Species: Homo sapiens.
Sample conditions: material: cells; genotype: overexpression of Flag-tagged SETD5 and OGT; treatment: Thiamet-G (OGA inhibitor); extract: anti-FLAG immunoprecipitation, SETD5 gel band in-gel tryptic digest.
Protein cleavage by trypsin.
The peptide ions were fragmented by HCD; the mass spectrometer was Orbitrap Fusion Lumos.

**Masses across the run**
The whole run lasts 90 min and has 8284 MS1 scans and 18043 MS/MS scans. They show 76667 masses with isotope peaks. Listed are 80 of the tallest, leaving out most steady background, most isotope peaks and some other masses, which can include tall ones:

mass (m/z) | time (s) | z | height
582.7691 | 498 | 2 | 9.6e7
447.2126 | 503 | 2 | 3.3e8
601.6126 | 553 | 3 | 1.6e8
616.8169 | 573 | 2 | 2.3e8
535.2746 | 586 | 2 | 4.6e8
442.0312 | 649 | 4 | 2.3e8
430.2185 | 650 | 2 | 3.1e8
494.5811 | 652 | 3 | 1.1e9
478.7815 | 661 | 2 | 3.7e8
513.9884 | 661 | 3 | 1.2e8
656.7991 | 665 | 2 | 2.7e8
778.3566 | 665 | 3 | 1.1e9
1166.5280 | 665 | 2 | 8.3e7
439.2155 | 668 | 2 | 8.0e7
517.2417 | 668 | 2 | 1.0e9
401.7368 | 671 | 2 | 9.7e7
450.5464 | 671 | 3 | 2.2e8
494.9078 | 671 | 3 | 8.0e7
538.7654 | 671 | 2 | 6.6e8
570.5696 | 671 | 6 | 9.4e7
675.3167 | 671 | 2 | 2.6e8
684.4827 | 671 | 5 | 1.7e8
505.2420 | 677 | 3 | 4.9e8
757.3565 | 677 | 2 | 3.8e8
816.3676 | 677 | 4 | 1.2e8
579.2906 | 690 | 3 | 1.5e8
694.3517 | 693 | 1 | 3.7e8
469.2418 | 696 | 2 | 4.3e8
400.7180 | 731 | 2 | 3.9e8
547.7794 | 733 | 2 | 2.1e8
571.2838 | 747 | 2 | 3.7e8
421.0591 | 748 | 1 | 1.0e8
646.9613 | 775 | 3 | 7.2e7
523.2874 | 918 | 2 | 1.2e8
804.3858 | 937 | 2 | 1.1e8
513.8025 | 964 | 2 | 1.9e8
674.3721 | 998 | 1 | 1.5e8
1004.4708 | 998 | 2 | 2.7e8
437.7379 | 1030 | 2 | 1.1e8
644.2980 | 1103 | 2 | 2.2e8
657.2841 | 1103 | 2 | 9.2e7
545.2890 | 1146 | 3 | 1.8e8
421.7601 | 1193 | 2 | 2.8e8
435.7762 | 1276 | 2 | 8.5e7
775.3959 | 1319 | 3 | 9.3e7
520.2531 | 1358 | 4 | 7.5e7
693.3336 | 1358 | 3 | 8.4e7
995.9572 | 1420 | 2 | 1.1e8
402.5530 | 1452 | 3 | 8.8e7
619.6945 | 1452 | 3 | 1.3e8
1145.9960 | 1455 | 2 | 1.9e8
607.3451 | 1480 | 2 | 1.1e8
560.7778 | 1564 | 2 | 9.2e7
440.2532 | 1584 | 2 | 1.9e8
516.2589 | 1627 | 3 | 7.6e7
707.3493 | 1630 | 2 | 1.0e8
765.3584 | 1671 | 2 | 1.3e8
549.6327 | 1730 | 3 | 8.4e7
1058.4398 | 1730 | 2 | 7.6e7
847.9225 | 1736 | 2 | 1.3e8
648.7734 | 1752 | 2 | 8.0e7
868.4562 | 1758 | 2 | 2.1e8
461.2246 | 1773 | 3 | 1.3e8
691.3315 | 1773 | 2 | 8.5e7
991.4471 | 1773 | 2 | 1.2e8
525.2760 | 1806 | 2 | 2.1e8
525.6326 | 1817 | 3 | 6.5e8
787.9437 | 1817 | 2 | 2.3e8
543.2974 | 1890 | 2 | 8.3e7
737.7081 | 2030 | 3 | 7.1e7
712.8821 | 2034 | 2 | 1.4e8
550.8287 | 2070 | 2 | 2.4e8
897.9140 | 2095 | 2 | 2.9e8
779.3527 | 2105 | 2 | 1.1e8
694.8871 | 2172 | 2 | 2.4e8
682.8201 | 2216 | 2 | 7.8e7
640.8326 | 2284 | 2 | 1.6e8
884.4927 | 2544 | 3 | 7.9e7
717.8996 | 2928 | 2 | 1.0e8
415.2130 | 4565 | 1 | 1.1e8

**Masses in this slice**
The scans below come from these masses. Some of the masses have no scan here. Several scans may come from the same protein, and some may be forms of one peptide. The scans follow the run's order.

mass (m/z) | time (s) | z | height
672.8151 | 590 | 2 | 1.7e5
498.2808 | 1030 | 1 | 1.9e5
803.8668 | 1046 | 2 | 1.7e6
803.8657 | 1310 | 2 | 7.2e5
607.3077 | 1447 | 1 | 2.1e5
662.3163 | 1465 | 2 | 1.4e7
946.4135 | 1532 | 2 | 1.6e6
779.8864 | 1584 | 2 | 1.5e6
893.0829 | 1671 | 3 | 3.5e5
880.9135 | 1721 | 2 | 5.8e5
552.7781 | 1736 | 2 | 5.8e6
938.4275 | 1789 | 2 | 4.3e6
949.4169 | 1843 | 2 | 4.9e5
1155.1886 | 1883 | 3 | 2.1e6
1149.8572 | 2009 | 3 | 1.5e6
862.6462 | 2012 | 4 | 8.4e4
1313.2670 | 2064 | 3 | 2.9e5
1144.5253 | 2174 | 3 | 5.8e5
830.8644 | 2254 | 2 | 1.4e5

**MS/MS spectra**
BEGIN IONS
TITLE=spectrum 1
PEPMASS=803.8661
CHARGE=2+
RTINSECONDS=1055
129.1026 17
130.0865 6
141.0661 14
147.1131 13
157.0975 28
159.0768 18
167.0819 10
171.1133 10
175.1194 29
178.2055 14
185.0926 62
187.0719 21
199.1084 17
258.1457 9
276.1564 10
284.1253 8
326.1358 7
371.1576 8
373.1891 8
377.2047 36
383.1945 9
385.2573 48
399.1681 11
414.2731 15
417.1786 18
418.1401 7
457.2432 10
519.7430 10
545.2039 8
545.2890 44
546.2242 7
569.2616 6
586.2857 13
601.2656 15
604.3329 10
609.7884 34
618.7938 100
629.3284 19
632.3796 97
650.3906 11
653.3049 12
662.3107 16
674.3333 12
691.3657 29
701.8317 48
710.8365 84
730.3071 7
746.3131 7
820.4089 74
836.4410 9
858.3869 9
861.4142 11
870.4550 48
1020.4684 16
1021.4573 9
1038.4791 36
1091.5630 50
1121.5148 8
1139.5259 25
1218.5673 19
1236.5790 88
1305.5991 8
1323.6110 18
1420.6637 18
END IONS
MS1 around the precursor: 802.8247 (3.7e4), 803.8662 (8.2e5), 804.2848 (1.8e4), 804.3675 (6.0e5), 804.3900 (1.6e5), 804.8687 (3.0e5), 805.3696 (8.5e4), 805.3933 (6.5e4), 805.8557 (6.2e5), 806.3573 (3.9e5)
Suggested sequence: GEPSPTW(diox)ESNITEK
Reliability: fairly high
Lower-ranked matches: none found
Identified fragments:
y1-H2O: 129.1026
y1-NH3: 130.0865
y1: 147.1131
PS-CO internal: 157.0975
a2: 159.0768
PS-H2O internal: 167.0819
PT-CO internal: 171.1133
PS internal: 185.0926
b2: 187.0719
PT internal: 199.1084
y2-H2O: 258.1457
y2: 276.1564
b3: 284.1253
b4: 371.1576
y3: 377.2047
PSPT internal: 383.1945
PTW(diox)-H2O internal: 399.1681
PTW(diox) internal: 417.1786
y8++: 519.7430
PTW(diox)E internal: 546.2242
b6: 569.2616
PSPTW(diox) internal: 601.2656
y5: 604.3329
y10-H2O++: 609.7884
y10++: 618.7938
y11-H2O++: 653.3049
y11++: 662.3107
y6-NH3: 674.3333
y6: 691.3657
y12-H2O++: 701.8317
y12++: 710.8365
PSPTW(diox)E internal: 730.3071
y7: 820.4089
y8-H2O: 1020.4684
y8-NH3: 1021.4573
y8: 1038.4791
y9-H2O: 1121.5148
y9: 1139.5259
y10-H2O: 1218.5673
y10: 1236.5790
y11-H2O: 1305.5991
y11: 1323.6110
y12: 1420.6637

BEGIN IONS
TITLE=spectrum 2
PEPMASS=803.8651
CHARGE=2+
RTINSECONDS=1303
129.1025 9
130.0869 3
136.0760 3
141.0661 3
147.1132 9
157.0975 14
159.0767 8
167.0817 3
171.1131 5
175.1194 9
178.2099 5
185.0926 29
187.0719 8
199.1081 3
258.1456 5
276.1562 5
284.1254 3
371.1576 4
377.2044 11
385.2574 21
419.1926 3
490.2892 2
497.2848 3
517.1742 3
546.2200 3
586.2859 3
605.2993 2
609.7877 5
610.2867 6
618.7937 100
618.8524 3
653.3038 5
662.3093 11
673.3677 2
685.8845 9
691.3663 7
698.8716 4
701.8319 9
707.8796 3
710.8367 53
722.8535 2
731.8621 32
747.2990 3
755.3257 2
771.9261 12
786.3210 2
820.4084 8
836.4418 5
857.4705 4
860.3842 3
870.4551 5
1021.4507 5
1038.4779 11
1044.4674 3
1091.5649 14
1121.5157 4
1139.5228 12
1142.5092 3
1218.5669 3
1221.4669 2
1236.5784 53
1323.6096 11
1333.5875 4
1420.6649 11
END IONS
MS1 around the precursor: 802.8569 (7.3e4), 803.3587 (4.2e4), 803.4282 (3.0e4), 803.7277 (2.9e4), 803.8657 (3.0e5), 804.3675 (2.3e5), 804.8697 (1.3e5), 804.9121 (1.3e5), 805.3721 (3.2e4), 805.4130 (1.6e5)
The same precursor as scan 1, but 4 min later. Shared peaks include that scan's y8, y9, y10, y10++, y11, y11++, y12 and y12++.
Suggested sequence: GEPSPTW(diox)ESNITEK
Reliability: fairly high
Lower-ranked matches: none found
Identified fragments:
y1-H2O: 129.1025
y1-NH3: 130.0869
y1: 147.1132
PS-CO internal: 157.0975
a2: 159.0767
PS-H2O internal: 167.0817
PT-CO internal: 171.1131
PS internal: 185.0926
b2: 187.0719
PT internal: 199.1081
y2-H2O: 258.1456
y2: 276.1562
b3: 284.1254
b4: 371.1576
y3: 377.2044
y4: 490.2892
PTW(diox)E internal: 546.2200
y10-H2O++: 609.7877
y10-H2O++ 13C: 610.2867
y10++: 618.7937
y11-H2O++: 653.3038
y11++: 662.3093
y6: 691.3663
y12-H2O++: 701.8319
y12++: 710.8367
PTW(diox)ESN internal: 747.2990
y7: 820.4084
y8-NH3: 1021.4507
y8: 1038.4779
y9-H2O: 1121.5157
y9: 1139.5228
y10-H2O: 1218.5669
y10: 1236.5784
y11: 1323.6096
y12: 1420.6649

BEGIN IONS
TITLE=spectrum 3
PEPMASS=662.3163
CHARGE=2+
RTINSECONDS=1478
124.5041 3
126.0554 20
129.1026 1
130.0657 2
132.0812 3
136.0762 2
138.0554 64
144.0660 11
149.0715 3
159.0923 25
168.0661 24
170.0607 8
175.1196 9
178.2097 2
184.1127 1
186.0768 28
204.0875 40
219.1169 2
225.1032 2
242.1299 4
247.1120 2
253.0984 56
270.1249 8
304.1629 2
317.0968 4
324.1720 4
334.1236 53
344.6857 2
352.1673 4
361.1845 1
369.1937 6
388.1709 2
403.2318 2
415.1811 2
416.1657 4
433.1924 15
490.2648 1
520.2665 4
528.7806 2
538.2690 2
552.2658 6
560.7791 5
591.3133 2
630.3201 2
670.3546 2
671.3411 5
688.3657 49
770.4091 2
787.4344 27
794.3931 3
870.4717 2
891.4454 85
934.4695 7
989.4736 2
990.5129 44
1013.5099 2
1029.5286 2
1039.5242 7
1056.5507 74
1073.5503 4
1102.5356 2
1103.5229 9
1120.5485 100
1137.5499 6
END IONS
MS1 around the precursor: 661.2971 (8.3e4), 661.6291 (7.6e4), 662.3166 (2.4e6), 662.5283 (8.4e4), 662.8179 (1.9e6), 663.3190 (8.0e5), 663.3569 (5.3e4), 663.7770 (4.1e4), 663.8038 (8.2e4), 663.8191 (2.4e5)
Suggested sequence: WM(ox)VPTSVER with O-linked sugar of composition HexNAc1 (+203.079 Da) (unlocalised)
Reliability: fairly high
Lower-ranked matches: none found
Identified fragments:
HexNAc fragment oxonium: 138.0554
HexNAc fragment oxonium: 144.0660
imm. W: 159.0923
HexNAc-2H2O oxonium: 168.0661
y1: 175.1196
HexNAc-H2O oxonium: 186.0768
HexNAc oxonium: 204.0875
M(ox)V-CO internal: 219.1169
M(ox)V internal: 247.1120
b2-CH4SO: 270.1249
y2: 304.1629
b2: 334.1236
y6++: 344.6857
b3-CH4SO: 369.1937
y3: 403.2318
b3-H2O: 415.1811
b3: 433.1924
y4: 490.2648
Y0++: 560.7791
y5: 591.3133
prec-CH4SO++: 630.3201
y6-H2O: 670.3546
y6-NH3: 671.3411
y6: 688.3657
y7-NH3: 770.4091
y7: 787.4344
y8-CH4SO: 870.4717
y8: 934.4695
Y0: 1120.5485

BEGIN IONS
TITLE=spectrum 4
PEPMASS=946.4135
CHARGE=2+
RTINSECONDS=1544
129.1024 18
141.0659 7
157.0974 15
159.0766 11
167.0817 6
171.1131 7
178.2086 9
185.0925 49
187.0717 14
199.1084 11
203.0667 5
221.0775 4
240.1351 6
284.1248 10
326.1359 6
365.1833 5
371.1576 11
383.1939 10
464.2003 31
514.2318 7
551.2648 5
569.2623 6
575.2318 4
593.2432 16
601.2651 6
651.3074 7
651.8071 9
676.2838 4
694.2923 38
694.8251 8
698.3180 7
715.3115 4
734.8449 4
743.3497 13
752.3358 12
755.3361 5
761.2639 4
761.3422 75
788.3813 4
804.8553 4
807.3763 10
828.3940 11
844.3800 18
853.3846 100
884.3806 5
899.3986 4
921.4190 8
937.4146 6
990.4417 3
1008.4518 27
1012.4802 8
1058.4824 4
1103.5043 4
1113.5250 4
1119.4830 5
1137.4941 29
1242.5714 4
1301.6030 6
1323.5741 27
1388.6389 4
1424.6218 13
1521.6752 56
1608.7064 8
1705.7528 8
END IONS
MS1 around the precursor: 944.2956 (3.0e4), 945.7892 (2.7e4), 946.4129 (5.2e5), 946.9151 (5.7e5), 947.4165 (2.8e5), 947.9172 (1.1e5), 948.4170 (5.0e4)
Against scan 1, this peptide measures about 285.09 Da heavier. The peaks in common include that scan's b2, b3, b4 and b6. Shifted by that mass, divided by the ion's charge: that scan's y8 to 1323.5741 (y11 here), y9 to 1424.6218 (y12 here), y10 to 1521.6752 (y13 here), y10++ to 761.3422 (y13++ here), y11 to 1608.7064 (y14 here).
Suggested sequence: GEPSPTWESNITEKDSD
Reliability: high
Lower-ranked matches: none found
Identified fragments:
PS-CO internal: 157.0974
a2: 159.0766
PS-H2O internal: 167.0817
PT-CO internal: 171.1131
PS internal: 185.0925
b2: 187.0717
PT internal: 199.1084
y2-H2O: 203.0667
y2: 221.0775
b3: 284.1248
b4: 371.1576
PSPT internal: 383.1939
y4: 464.2003
PTWE internal: 514.2318
b6: 569.2623
y5-H2O: 575.2318
y5: 593.2432
PTWES internal: 601.2651
y6-H2O: 676.2838
y6: 694.2923
PSPTWE internal: 698.3180
PTWESN internal: 715.3115
y13-H2O++: 752.3358
b7: 755.3361
y13++: 761.3422
y14++: 804.8553
y7: 807.3763
y15-H2O++: 844.3800
y15++: 853.3846
b8: 884.3806
y8: 921.4190
prec-H2O++: 937.4146
y9-H2O: 990.4417
y9: 1008.4518
y10-H2O: 1119.4830
y10: 1137.4941
y11: 1323.5741
y12: 1424.6218
y13: 1521.6752
y14: 1608.7064
y15: 1705.7528

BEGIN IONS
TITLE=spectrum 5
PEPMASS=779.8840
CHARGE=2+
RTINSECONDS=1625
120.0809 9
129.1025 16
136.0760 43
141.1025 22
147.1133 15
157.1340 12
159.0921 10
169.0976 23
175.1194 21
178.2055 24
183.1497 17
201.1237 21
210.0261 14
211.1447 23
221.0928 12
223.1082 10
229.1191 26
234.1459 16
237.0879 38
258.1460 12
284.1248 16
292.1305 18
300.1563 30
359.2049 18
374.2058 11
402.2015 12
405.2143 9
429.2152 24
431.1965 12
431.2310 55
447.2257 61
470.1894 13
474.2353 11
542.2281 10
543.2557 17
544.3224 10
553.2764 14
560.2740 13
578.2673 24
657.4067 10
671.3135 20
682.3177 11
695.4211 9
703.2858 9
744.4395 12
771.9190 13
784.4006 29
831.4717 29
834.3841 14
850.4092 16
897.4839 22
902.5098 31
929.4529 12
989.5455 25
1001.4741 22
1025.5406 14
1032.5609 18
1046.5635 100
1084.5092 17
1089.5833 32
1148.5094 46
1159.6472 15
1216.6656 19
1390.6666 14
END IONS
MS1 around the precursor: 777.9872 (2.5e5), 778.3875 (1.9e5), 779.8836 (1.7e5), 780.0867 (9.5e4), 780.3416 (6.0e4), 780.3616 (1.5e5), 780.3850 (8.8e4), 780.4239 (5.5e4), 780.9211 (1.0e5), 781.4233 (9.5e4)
Suggested sequence: PADGEGPETLSSALSK
Reliability: fairly high
Lower-ranked matches: none found
Identified fragments:
y1-H2O: 129.1025
a2: 141.1025
y1: 147.1133
b2: 169.0976
y2: 234.1459
b3: 284.1248
b5: 470.1894
y10: 1032.5609
y11: 1089.5833
y14: 1390.6666

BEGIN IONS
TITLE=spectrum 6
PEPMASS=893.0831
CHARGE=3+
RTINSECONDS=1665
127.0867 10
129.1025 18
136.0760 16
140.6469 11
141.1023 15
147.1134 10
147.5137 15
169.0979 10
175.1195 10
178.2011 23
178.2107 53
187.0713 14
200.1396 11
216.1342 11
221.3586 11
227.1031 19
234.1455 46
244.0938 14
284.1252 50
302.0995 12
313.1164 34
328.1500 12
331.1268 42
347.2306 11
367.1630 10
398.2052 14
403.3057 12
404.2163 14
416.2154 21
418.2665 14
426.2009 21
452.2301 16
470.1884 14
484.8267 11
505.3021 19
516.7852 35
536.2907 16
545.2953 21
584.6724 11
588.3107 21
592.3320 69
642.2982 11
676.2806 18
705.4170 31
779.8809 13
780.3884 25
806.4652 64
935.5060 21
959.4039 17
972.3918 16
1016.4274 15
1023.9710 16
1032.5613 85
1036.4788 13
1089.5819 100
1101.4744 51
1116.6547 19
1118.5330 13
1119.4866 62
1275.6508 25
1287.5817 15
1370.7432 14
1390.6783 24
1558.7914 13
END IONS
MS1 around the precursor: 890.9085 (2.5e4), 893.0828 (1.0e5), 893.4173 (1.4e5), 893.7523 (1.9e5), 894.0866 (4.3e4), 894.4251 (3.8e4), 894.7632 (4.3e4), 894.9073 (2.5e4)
Relative to scan 5, the neutral mass is about 1118.47 Da heavier. The peaks in common include scan 5's y1, y2, y10, y11 and y14. Moved by the same mass: scan 5's b2 to 1287.5817 (b12 here).
Suggested sequence: ESNITEKDSDPADGEGPETLSSALSK
Reliability: high
Lower-ranked matches: none found
Identified fragments:
y1-H2O: 129.1025
PA-CO internal: 141.1023
y1: 147.1134
PA internal: 169.0979
AD internal: 187.0713
y2-H2O: 216.1342
PE internal: 227.1031
y2: 234.1455
ADG internal: 244.0938
DPA internal: 284.1252
DGE internal: 302.0995
b3-H2O: 313.1164
PET internal: 328.1500
b3: 331.1268
y3: 347.2306
SNIT internal: 416.2154
y4: 418.2665
b4-H2O: 426.2009
PADGE internal: 470.1884
y5: 505.3021
y10++: 516.7852
y11-H2O++: 536.2907
y11++: 545.2953
y6: 592.3320
y7: 705.4170
y16++: 779.8809
y16++ 13C: 780.3884
y8: 806.4652
y9: 935.5060
y10: 1032.5613
y11: 1089.5819
b10-H2O: 1101.4744
b10: 1119.4866
y13: 1275.6508
b12: 1287.5817
y14: 1390.6783

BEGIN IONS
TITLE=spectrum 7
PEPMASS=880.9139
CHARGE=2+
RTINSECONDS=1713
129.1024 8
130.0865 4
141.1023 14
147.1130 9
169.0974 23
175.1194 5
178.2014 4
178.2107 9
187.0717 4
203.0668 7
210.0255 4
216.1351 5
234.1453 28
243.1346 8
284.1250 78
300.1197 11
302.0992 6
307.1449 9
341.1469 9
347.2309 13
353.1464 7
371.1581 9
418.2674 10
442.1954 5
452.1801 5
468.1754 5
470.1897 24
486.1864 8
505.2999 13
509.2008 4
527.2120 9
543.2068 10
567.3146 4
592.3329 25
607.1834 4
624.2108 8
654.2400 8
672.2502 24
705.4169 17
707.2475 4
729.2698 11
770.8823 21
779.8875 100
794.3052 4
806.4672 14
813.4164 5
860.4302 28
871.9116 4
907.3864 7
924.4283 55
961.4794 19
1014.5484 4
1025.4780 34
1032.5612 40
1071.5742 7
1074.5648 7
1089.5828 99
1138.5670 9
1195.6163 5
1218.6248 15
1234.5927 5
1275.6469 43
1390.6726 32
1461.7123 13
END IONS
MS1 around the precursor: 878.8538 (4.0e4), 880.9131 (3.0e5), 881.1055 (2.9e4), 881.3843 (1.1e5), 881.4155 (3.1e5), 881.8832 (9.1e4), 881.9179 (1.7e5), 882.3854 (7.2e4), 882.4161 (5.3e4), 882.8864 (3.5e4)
Relative to scan 5, this peptide measures about 202.06 Da heavier. The peaks in common include scan 5's y1, y2, y10, y11 and y14. Shifted by that mass: scan 5's b2 to 371.1581 (b4 here), b3 to 486.1864 (b5 here), b5 to 672.2502 (b7 here).
Suggested sequence: SDPADGEGPETLSSALSK
Reliability: high
Lower-ranked matches: none found
Identified fragments:
y1-H2O: 129.1024
y1-NH3: 130.0865
PA-CO internal: 141.1023
y1: 147.1130
PA internal: 169.0974
AD internal: 187.0717
b2: 203.0668
y2-H2O: 216.1351
y2: 234.1453
DPA internal: 284.1250
b3: 300.1197
DGE internal: 302.0992
PADG internal: 341.1469
y3: 347.2309
b4-H2O: 353.1464
b4: 371.1581
y4: 418.2674
b5-H2O: 468.1754
PADGE internal: 470.1897
b5: 486.1864
y5: 505.2999
PADGEG internal: 527.2120
b6: 543.2068
y6: 592.3329
b7-H2O: 654.2400
b7: 672.2502
y7: 705.4169
b8: 729.2698
y16-H2O++: 770.8823
y16++: 779.8875
y8: 806.4672
prec-H2O++: 871.9116
y10-H2O: 1014.5484
y10: 1032.5612
y11-H2O: 1071.5742
y11: 1089.5828
y12: 1218.6248
y13: 1275.6469
y14: 1390.6726
y15: 1461.7123

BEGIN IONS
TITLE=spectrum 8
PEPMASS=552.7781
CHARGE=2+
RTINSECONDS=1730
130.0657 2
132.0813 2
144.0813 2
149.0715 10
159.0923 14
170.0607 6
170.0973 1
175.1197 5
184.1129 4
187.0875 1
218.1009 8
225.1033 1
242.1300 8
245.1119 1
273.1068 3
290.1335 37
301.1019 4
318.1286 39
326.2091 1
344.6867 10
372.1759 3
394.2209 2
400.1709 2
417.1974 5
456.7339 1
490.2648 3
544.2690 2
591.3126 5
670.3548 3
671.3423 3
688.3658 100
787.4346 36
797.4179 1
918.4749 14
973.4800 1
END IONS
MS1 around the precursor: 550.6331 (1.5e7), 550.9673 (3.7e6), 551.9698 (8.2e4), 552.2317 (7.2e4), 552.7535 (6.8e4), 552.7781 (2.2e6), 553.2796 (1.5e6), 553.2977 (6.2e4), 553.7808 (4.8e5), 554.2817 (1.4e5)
Suggested sequence: WMVPTSVER
Reliability: high
Lower-ranked matches: none found
Identified fragments:
imm. W: 159.0923
y1: 175.1197
a2: 290.1335
b2: 318.1286
y6++: 344.6867
y7++: 394.2209
b3: 417.1974
y4: 490.2648
prec-NH3++: 544.2690
y5: 591.3126
y6-H2O: 670.3548
y6-NH3: 671.3423
y6: 688.3658
y7: 787.4346
y8: 918.4749

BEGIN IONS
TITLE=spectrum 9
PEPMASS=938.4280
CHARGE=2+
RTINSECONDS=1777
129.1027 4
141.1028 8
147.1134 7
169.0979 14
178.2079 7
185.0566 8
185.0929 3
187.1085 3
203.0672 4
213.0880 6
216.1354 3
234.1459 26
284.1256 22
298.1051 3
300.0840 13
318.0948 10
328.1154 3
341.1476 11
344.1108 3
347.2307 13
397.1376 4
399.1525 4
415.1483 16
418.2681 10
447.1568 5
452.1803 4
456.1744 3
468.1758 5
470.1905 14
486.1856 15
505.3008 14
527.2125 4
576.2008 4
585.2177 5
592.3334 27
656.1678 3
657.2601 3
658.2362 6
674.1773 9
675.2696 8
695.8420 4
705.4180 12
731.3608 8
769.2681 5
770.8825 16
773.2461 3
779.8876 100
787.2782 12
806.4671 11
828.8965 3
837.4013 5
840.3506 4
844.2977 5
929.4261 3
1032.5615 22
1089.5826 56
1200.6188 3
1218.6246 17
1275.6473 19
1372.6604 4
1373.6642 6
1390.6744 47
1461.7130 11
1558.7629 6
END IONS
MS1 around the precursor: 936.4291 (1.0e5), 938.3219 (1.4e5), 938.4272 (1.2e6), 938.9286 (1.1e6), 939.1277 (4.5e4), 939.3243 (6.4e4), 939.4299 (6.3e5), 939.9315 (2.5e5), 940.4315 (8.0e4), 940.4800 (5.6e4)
Compared with scan 7, the neutral mass is about 115.03 Da heavier. Shared peaks include that scan's y8, y10, y11, y12, y13, y14, y15 and y16++. Moved by the same mass: that scan's b2 to 318.0948 (b3 here), b3 to 415.1483 (b4 here), b4 to 486.1856 (b5 here), b6 to 658.2362 (b7 here), b7 to 787.2782 (b8 here).
Suggested sequence: DSDPADGEGPETLSSALSK
Reliability: high
Lower-ranked matches: none found
Identified fragments:
y1-H2O: 129.1027
PA-CO internal: 141.1028
y1: 147.1134
PA internal: 169.0979
b2-H2O: 185.0566
DP-CO internal: 185.0929
b2: 203.0672
DP internal: 213.0880
y2-H2O: 216.1354
y2: 234.1459
DPA internal: 284.1256
b3-H2O: 300.0840
b3: 318.0948
PADG internal: 341.1476
y3: 347.2307
b4-H2O: 397.1376
DPAD internal: 399.1525
b4: 415.1483
y4: 418.2681
b5-H2O: 468.1758
PADGE internal: 470.1905
b5: 486.1856
y5: 505.3008
PADGEG internal: 527.2125
y6: 592.3334
b7: 658.2362
y14++: 695.8420
y7: 705.4180
y15++: 731.3608
b8-H2O: 769.2681
y16-H2O++: 770.8825
y16++: 779.8876
b8: 787.2782
y8: 806.4671
y17++: 837.4013
b9: 844.2977
prec-H2O++: 929.4261
y10: 1032.5615
y11: 1089.5826
y12-H2O: 1200.6188
y12: 1218.6246
y13: 1275.6473
y14-H2O: 1372.6604
y14-H2O 13C: 1373.6642
y14: 1390.6744
y15: 1461.7130
y16: 1558.7629

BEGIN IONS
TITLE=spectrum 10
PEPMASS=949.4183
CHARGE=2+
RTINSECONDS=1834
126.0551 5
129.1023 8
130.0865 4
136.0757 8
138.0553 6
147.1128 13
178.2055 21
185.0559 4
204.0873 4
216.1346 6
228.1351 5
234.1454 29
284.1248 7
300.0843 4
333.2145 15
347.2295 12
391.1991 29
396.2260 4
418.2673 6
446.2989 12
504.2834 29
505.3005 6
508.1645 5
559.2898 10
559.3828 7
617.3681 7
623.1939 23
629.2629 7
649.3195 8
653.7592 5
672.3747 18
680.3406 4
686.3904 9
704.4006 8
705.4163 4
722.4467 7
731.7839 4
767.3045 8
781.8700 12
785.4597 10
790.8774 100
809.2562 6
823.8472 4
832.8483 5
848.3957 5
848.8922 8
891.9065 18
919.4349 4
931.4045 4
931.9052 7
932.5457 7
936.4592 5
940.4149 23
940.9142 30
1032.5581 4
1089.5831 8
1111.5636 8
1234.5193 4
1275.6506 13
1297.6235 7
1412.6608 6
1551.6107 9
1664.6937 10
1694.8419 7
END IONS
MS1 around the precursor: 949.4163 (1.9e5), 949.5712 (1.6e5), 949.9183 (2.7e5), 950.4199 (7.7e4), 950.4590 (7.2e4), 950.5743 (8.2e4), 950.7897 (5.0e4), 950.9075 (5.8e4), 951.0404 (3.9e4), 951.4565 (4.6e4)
Against scan 9, this peptide measures about 21.98 Da heavier. Recurring here: scan 9's y2, y3, y4, y5, y7, y10, y11 and y13. Moved by the same mass, divided by the ion's charge: scan 9's b8 to 809.2562, y14 to 1412.6608, y16++ to 790.8774, y17++ to 848.3957.
Suggested sequence: DSDPADGEGPETLSSALSK with a sodium ion in place of a proton (+21.982 Da); the site is not settled
Reliability: fairly high
Lower-ranked matches: none found
Identified fragments:
y1-H2O: 129.1023
y1-NH3: 130.0865
y1: 147.1128
b2-H2O: 185.0559
y2-H2O: 216.1346
y2: 234.1454
DPA internal: 284.1248
b3-H2O: 300.0843
y3: 347.2295
y4: 418.2673
y5: 505.3005
b6: 623.1939
y7: 705.4163
y16-H2O++: 781.8700
y16++: 790.8774
b8: 809.2562
y17++: 848.3957
y17++ 13C: 848.8922
y18++: 891.9065
prec-H2O++: 940.4149
prec-NH3++: 940.9142
y10: 1032.5581
y11: 1089.5831
y13: 1275.6506
y14: 1412.6608
b16: 1551.6107
b17: 1664.6937

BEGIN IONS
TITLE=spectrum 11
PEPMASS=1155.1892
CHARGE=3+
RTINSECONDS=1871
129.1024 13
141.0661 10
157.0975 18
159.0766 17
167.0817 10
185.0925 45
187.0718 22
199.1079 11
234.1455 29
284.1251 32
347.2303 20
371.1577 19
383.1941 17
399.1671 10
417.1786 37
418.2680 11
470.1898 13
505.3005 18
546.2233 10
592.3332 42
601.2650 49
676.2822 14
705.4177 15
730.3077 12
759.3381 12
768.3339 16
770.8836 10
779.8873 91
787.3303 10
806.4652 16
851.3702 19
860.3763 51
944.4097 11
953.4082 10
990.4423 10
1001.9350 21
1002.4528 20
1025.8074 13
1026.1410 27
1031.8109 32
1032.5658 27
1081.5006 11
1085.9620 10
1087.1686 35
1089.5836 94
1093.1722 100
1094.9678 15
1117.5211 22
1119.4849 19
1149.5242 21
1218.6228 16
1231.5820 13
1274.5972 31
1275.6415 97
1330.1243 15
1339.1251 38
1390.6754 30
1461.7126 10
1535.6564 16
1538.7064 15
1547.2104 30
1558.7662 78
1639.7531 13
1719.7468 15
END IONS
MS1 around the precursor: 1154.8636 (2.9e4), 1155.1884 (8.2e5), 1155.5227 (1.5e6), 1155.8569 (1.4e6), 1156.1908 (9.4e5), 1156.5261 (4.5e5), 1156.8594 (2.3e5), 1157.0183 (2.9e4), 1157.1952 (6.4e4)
Against scan 1, the neutral mass is about 1856.83 Da heavier. Recurring here: that scan's b2, b3 and b4. Shifted by that mass, divided by the ion's charge: that scan's y10++ to 1547.2104 (y29++ here).
Suggested sequence: GEPSPTW(diox)ESNITEKDSDPADGEGPETLSSALSK
Reliability: fairly high
Lower-ranked matches: none found
Identified fragments:
y1-H2O: 129.1024
PS-CO internal: 157.0975
a2: 159.0766
PS-H2O internal: 167.0817
PS internal: 185.0925
b2: 187.0718
PT internal: 199.1079
y2: 234.1455
b3: 284.1251
y3: 347.2303
b4: 371.1577
PSPT internal: 383.1941
PTW(diox)-H2O internal: 399.1671
PTW(diox) internal: 417.1786
y4: 418.2680
PADGE internal: 470.1898
y5: 505.3005
PTW(diox)E internal: 546.2233
y6: 592.3332
PSPTW(diox) internal: 601.2650
y7: 705.4177
PSPTW(diox)E internal: 730.3077
a7: 759.3381
y16-H2O++: 770.8836
y16++: 779.8873
b7: 787.3303
y8: 806.4652
b17-H2O++: 944.4097
b17++: 953.4082
b18++: 1001.9350
y10: 1032.5658
b20-H2O++: 1085.9620
y11: 1089.5836
y31+++: 1093.1722
b20++: 1094.9678
y22++: 1117.5211
prec-NH3+++: 1149.5242
y12: 1218.6228
y25++: 1274.5972
y13: 1275.6415
y26-H2O++: 1330.1243
y26++: 1339.1251
y14: 1390.6754
y15: 1461.7126
y29-NH3++: 1538.7064
y29++: 1547.2104
y16: 1558.7662

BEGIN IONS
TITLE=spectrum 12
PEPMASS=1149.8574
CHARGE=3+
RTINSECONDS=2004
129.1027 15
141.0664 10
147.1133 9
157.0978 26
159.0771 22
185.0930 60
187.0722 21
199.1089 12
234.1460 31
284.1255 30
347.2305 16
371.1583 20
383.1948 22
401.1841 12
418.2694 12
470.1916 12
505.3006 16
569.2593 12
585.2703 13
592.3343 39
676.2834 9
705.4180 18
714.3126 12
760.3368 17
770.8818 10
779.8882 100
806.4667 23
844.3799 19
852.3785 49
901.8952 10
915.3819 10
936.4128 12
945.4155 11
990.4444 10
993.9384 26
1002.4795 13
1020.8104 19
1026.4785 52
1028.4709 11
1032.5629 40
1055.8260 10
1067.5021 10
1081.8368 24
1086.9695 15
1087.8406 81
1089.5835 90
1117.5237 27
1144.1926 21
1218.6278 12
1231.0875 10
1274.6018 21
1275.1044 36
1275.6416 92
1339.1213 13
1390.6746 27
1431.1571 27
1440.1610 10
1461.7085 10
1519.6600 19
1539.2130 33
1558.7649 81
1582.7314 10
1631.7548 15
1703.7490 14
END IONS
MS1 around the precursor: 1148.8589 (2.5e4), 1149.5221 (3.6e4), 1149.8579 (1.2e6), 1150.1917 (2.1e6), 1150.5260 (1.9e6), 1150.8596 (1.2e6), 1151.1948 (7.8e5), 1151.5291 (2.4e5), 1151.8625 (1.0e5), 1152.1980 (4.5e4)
Against scan 11, this peptide measures about 16.00 Da lighter. Recurring here: that scan's y13, y14, y15, y16, y16++, y22++, y25++ and y26++. Shifted by that mass, divided by the ion's charge: scan 11's b17++ to 945.4155, b18++ to 993.9384, b20++ to 1086.9695, y29++ to 1539.2130, y31+++ to 1087.8406.
Suggested sequence: GEPSPTW(ox)ESNITEKDSDPADGEGPETLSSALSK
Reliability: fairly high
Lower-ranked matches: none found
Identified fragments:
y1-H2O: 129.1027
y1: 147.1133
PS-CO internal: 157.0978
a2: 159.0771
PS internal: 185.0930
b2: 187.0722
PT internal: 199.1089
y2: 234.1460
b3: 284.1255
y3: 347.2305
b4: 371.1583
PSPT internal: 383.1948
PTW(ox) internal: 401.1841
y4: 418.2694
PADGE internal: 470.1916
y5: 505.3006
b6: 569.2593
PSPTW(ox) internal: 585.2703
y6: 592.3343
y7: 705.4180
PSPTW(ox)E internal: 714.3126
y16-H2O++: 770.8818
y16++: 779.8882
y8: 806.4667
b15++: 844.3799
b17-H2O++: 936.4128
b17++: 945.4155
b18++: 993.9384
y20++: 1002.4795
y10: 1032.5629
b20++: 1086.9695
y31+++: 1087.8406
y11: 1089.5835
y22++: 1117.5237
prec-NH3+++: 1144.1926
y12: 1218.6278
y24++: 1231.0875
y25++: 1274.6018
y25++ 13C: 1275.1044
y13: 1275.6416
y26++: 1339.1213
y14: 1390.6746
y27-H2O++: 1431.1571
y27++: 1440.1610
y15: 1461.7085
y29++: 1539.2130
y16: 1558.7649
y30++: 1582.7314

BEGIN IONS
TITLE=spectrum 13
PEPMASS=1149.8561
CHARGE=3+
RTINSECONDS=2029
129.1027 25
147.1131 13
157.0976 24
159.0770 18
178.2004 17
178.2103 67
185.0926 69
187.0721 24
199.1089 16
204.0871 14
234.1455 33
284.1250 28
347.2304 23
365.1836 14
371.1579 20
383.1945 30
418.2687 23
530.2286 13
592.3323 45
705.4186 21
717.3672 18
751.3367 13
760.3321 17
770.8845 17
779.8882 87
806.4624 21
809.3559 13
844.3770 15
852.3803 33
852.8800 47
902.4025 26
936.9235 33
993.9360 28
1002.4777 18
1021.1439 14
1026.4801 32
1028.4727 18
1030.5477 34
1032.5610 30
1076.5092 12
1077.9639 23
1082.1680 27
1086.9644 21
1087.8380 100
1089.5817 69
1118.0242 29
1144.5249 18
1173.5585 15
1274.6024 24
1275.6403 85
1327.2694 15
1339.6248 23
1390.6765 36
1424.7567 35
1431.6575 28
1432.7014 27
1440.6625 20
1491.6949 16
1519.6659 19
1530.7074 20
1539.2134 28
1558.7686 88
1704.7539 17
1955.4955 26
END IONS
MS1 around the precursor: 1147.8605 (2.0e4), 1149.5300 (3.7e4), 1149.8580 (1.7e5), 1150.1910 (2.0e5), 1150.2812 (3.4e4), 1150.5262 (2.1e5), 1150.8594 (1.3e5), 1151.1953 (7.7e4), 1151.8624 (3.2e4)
Same precursor as scan 12 and at about the same time. The peaks in common include scan 12's y13, y14, y16, y16++, y20++, y25++, y29++ and y31+++.
Suggested sequence: GEPSPTW(ox)ESNITEKDSDPADGEGPETLSSALSK
Reliability: medium
Lower-ranked matches: GEPSP(ox)TWESNITEKDSDPADGEGPETLSSALSK, very low
The doubt is over which residue is modified.
Identified fragments for the leading candidate:
y1-H2O: 129.1027
y1: 147.1131
PS-CO internal: 157.0976
a2: 159.0770
PS internal: 185.0926
b2: 187.0721
PT internal: 199.1089
y2: 234.1455
b3: 284.1250
y3: 347.2304
b4: 371.1579
PSPT internal: 383.1945
y4: 418.2687
PTW(ox)E internal: 530.2286
y6: 592.3323
y7: 705.4186
y16-H2O++: 770.8845
y16++: 779.8882
y8: 806.4624
b15++: 844.3770
b18++: 993.9360
y20++: 1002.4777
y10: 1032.5610
b20-H2O++: 1077.9639
b20++: 1086.9644
y31+++: 1087.8380
y11: 1089.5817
y25++: 1274.6024
y13: 1275.6403
y14: 1390.6765
y27-NH3++: 1431.6575
y29-NH3++: 1530.7074
y29++: 1539.2134
y16: 1558.7686

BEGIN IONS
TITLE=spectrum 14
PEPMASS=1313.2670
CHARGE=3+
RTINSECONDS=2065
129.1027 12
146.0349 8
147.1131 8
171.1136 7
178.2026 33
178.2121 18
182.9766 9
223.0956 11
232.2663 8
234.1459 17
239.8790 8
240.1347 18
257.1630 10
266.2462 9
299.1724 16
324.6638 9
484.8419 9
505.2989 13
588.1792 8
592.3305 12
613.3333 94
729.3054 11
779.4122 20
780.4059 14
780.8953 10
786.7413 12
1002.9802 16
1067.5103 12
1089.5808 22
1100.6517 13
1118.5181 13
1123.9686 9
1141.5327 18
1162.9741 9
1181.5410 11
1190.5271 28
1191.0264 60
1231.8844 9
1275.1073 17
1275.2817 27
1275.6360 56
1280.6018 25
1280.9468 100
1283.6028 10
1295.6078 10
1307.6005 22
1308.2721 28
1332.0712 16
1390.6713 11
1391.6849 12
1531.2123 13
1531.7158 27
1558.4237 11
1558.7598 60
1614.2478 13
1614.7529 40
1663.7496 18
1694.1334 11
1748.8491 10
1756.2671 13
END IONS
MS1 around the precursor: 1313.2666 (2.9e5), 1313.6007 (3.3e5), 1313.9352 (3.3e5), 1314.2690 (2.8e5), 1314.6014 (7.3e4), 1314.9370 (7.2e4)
Compared with scan 6, this peptide measures about 1260.55 Da heavier. Shared peaks include that scan's y1, y2, y5, y6, y11, y13 and y14.
Suggested sequence: VAQKGEPS(ph)PTWESNITEKDSDPADGEGPETLSSALSK
Reliability: fairly high
Lower-ranked matches: none found
Identified fragments:
y1-H2O: 129.1027
y1: 147.1131
b2: 171.1136
y2: 234.1459
QK internal: 257.1630
b3: 299.1724
y5: 505.2989
y6: 592.3305
b6: 613.3333
b8-H3PO4: 779.4122
y11: 1089.5808
b21-H3PO4++: 1141.5327
b21++: 1190.5271
b21++ 13C: 1191.0264
y13: 1275.6360
prec-H3PO4+++: 1280.6018
prec-H3PO4+++ 13C: 1280.9468
prec-NH3+++: 1307.6005
b24++: 1332.0712
y14: 1390.6713
y14 13C: 1391.6849
y29++: 1531.2123
y29++ 13C: 1531.7158
y16: 1558.7598
y31-H3PO4++: 1614.2478
y31-H3PO4++ 13C: 1614.7529
y33++: 1756.2671

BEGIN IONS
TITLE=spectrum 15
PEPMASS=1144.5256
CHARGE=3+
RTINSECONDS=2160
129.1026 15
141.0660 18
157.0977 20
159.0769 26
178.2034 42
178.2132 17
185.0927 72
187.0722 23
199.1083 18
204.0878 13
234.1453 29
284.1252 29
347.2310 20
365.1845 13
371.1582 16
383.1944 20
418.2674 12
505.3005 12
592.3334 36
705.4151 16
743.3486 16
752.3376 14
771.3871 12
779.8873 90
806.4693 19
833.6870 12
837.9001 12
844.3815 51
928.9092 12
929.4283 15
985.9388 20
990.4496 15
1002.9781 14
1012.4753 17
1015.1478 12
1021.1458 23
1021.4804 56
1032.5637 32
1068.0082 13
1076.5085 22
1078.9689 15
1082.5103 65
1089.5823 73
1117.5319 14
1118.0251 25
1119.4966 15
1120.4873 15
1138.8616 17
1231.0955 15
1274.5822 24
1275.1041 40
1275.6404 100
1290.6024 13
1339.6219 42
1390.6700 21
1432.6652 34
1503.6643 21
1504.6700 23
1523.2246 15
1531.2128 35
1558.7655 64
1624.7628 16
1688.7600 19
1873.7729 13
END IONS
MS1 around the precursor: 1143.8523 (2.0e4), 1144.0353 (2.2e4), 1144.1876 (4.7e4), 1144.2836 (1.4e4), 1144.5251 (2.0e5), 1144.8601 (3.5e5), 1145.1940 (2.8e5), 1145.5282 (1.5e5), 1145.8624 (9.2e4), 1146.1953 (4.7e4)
Against scan 12, this peptide measures about 16.00 Da lighter. The peaks in common include scan 12's y10, y11, y13, y14, y16, y16++, y22++ and y24++. Shifted by that mass, divided by the ion's charge: scan 12's b18++ to 985.9388, b20++ to 1078.9689, y29++ to 1531.2128, y31+++ to 1082.5103.
Suggested sequence: GEPSPTWESNITEKDSDPADGEGPETLSSALSK
Reliability: high
Lower-ranked matches: none found
Identified fragments:
y1-H2O: 129.1026
PS-CO internal: 157.0977
a2: 159.0769
PS internal: 185.0927
b2: 187.0722
PT internal: 199.1083
y2: 234.1453
b3: 284.1252
y3: 347.2310
b4: 371.1582
PSPT internal: 383.1944
y4: 418.2674
y5: 505.3005
y6: 592.3334
y7: 705.4151
y16++: 779.8873
y8: 806.4693
b17-NH3++: 928.9092
y19-H2O++: 929.4283
b18++: 985.9388
y10: 1032.5637
b20++: 1078.9689
y31+++: 1082.5103
y11: 1089.5823
y22++: 1117.5319
y22++ 13C: 1118.0251
prec-NH3+++: 1138.8616
y24++: 1231.0955
y13: 1275.6404
y14: 1390.6700
y29++: 1531.2128
y16: 1558.7655

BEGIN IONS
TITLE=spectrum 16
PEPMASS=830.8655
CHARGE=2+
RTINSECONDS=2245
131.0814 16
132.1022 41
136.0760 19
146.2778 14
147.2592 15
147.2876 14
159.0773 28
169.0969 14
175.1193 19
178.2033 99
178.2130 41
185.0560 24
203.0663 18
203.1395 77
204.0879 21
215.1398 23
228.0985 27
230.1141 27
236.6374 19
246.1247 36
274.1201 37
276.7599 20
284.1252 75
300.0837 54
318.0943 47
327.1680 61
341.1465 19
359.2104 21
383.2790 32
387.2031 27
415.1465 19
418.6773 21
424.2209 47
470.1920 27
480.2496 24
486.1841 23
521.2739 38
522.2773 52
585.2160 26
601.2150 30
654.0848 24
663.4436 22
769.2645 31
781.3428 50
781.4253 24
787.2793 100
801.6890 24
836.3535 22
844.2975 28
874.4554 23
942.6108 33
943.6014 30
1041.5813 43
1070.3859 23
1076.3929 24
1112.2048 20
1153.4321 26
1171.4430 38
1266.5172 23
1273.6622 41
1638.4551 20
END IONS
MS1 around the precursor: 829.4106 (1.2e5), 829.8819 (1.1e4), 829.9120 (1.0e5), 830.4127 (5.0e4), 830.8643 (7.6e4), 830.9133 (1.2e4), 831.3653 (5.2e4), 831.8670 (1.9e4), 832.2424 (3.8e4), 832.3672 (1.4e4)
Relative to scan 9, this peptide measures about 215.12 Da lighter. Recurring here: that scan's b2, b3, b4, b5, b8 and b9. Shifted by that mass: that scan's y3 to 132.1022 (y1 here), y4 to 203.1395 (y2 here), y11 to 874.4554 (y9 here).
Suggested sequence: DSDPADGEGPETLSSAL
Reliability: high
Lower-ranked matches: none found
Identified fragments:
y1: 132.1022
b2-H2O: 185.0560
b2: 203.0663
y2: 203.1395
DPA internal: 284.1252
b3-H2O: 300.0837
b3: 318.0943
PADG internal: 341.1465
b4: 415.1465
PADGE internal: 470.1920
b5: 486.1841
b6: 601.2150
b8-H2O: 769.2645
b8: 787.2793
b9: 844.2975
y9: 874.4554
b11: 1070.3859
b12-H2O: 1153.4321
b12: 1171.4430
b13-H2O: 1266.5172

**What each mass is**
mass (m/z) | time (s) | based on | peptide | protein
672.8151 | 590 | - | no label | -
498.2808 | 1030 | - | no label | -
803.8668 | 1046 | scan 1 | GEPSPTW(diox)ESNITEK | SETD5
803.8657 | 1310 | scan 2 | GEPSPTW(diox)ESNITEK | SETD5
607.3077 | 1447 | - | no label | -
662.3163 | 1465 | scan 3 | WM(ox)VPTSVER with O-linked sugar of composition HexNAc1 (+203.079 Da) (unlocalised) | SETD5
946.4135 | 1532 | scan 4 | GEPSPTWESNITEKDSD | SETD5
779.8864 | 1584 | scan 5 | PADGEGPETLSSALSK | SETD5
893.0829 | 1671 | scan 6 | ESNITEKDSDPADGEGPETLSSALSK | SETD5
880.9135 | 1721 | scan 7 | SDPADGEGPETLSSALSK | SETD5
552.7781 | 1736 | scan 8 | WMVPTSVER | SETD5
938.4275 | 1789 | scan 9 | DSDPADGEGPETLSSALSK | SETD5
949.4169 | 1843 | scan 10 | DSDPADGEGPETLSSALSK, carrying a sodium ion in place of a proton (+21.982 Da) at an undetermined site | SETD5
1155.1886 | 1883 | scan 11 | GEPSPTW(diox)ESNITEKDSDPADGEGPETLSSALSK | SETD5
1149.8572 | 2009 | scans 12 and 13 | GEPSPTW(ox)ESNITEKDSDPADGEGPETLSSALSK | SETD5
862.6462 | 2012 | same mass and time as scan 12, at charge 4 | GEPSPTW(ox)ESNITEKDSDPADGEGPETLSSALSK | SETD5
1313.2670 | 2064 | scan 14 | VAQKGEPS(ph)PTWESNITEKDSDPADGEGPETLSSALSK | SETD5
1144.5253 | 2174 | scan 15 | GEPSPTWESNITEKDSDPADGEGPETLSSALSK | SETD5
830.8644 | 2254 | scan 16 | DSDPADGEGPETLSSAL | SETD5

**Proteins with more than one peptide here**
- Scans 1, 2, 3, 4, 5, 6, 7, 8, 9, 10, 11, 12, 14, 15 and 16: 10 peptides of Histone-lysine N-methyltransferase SETD5 (SETD5, Q9C0A6). These scans cover residues 1166-1174 and 1191-1227 of its 1442 residues. Scan 13 may belong here too.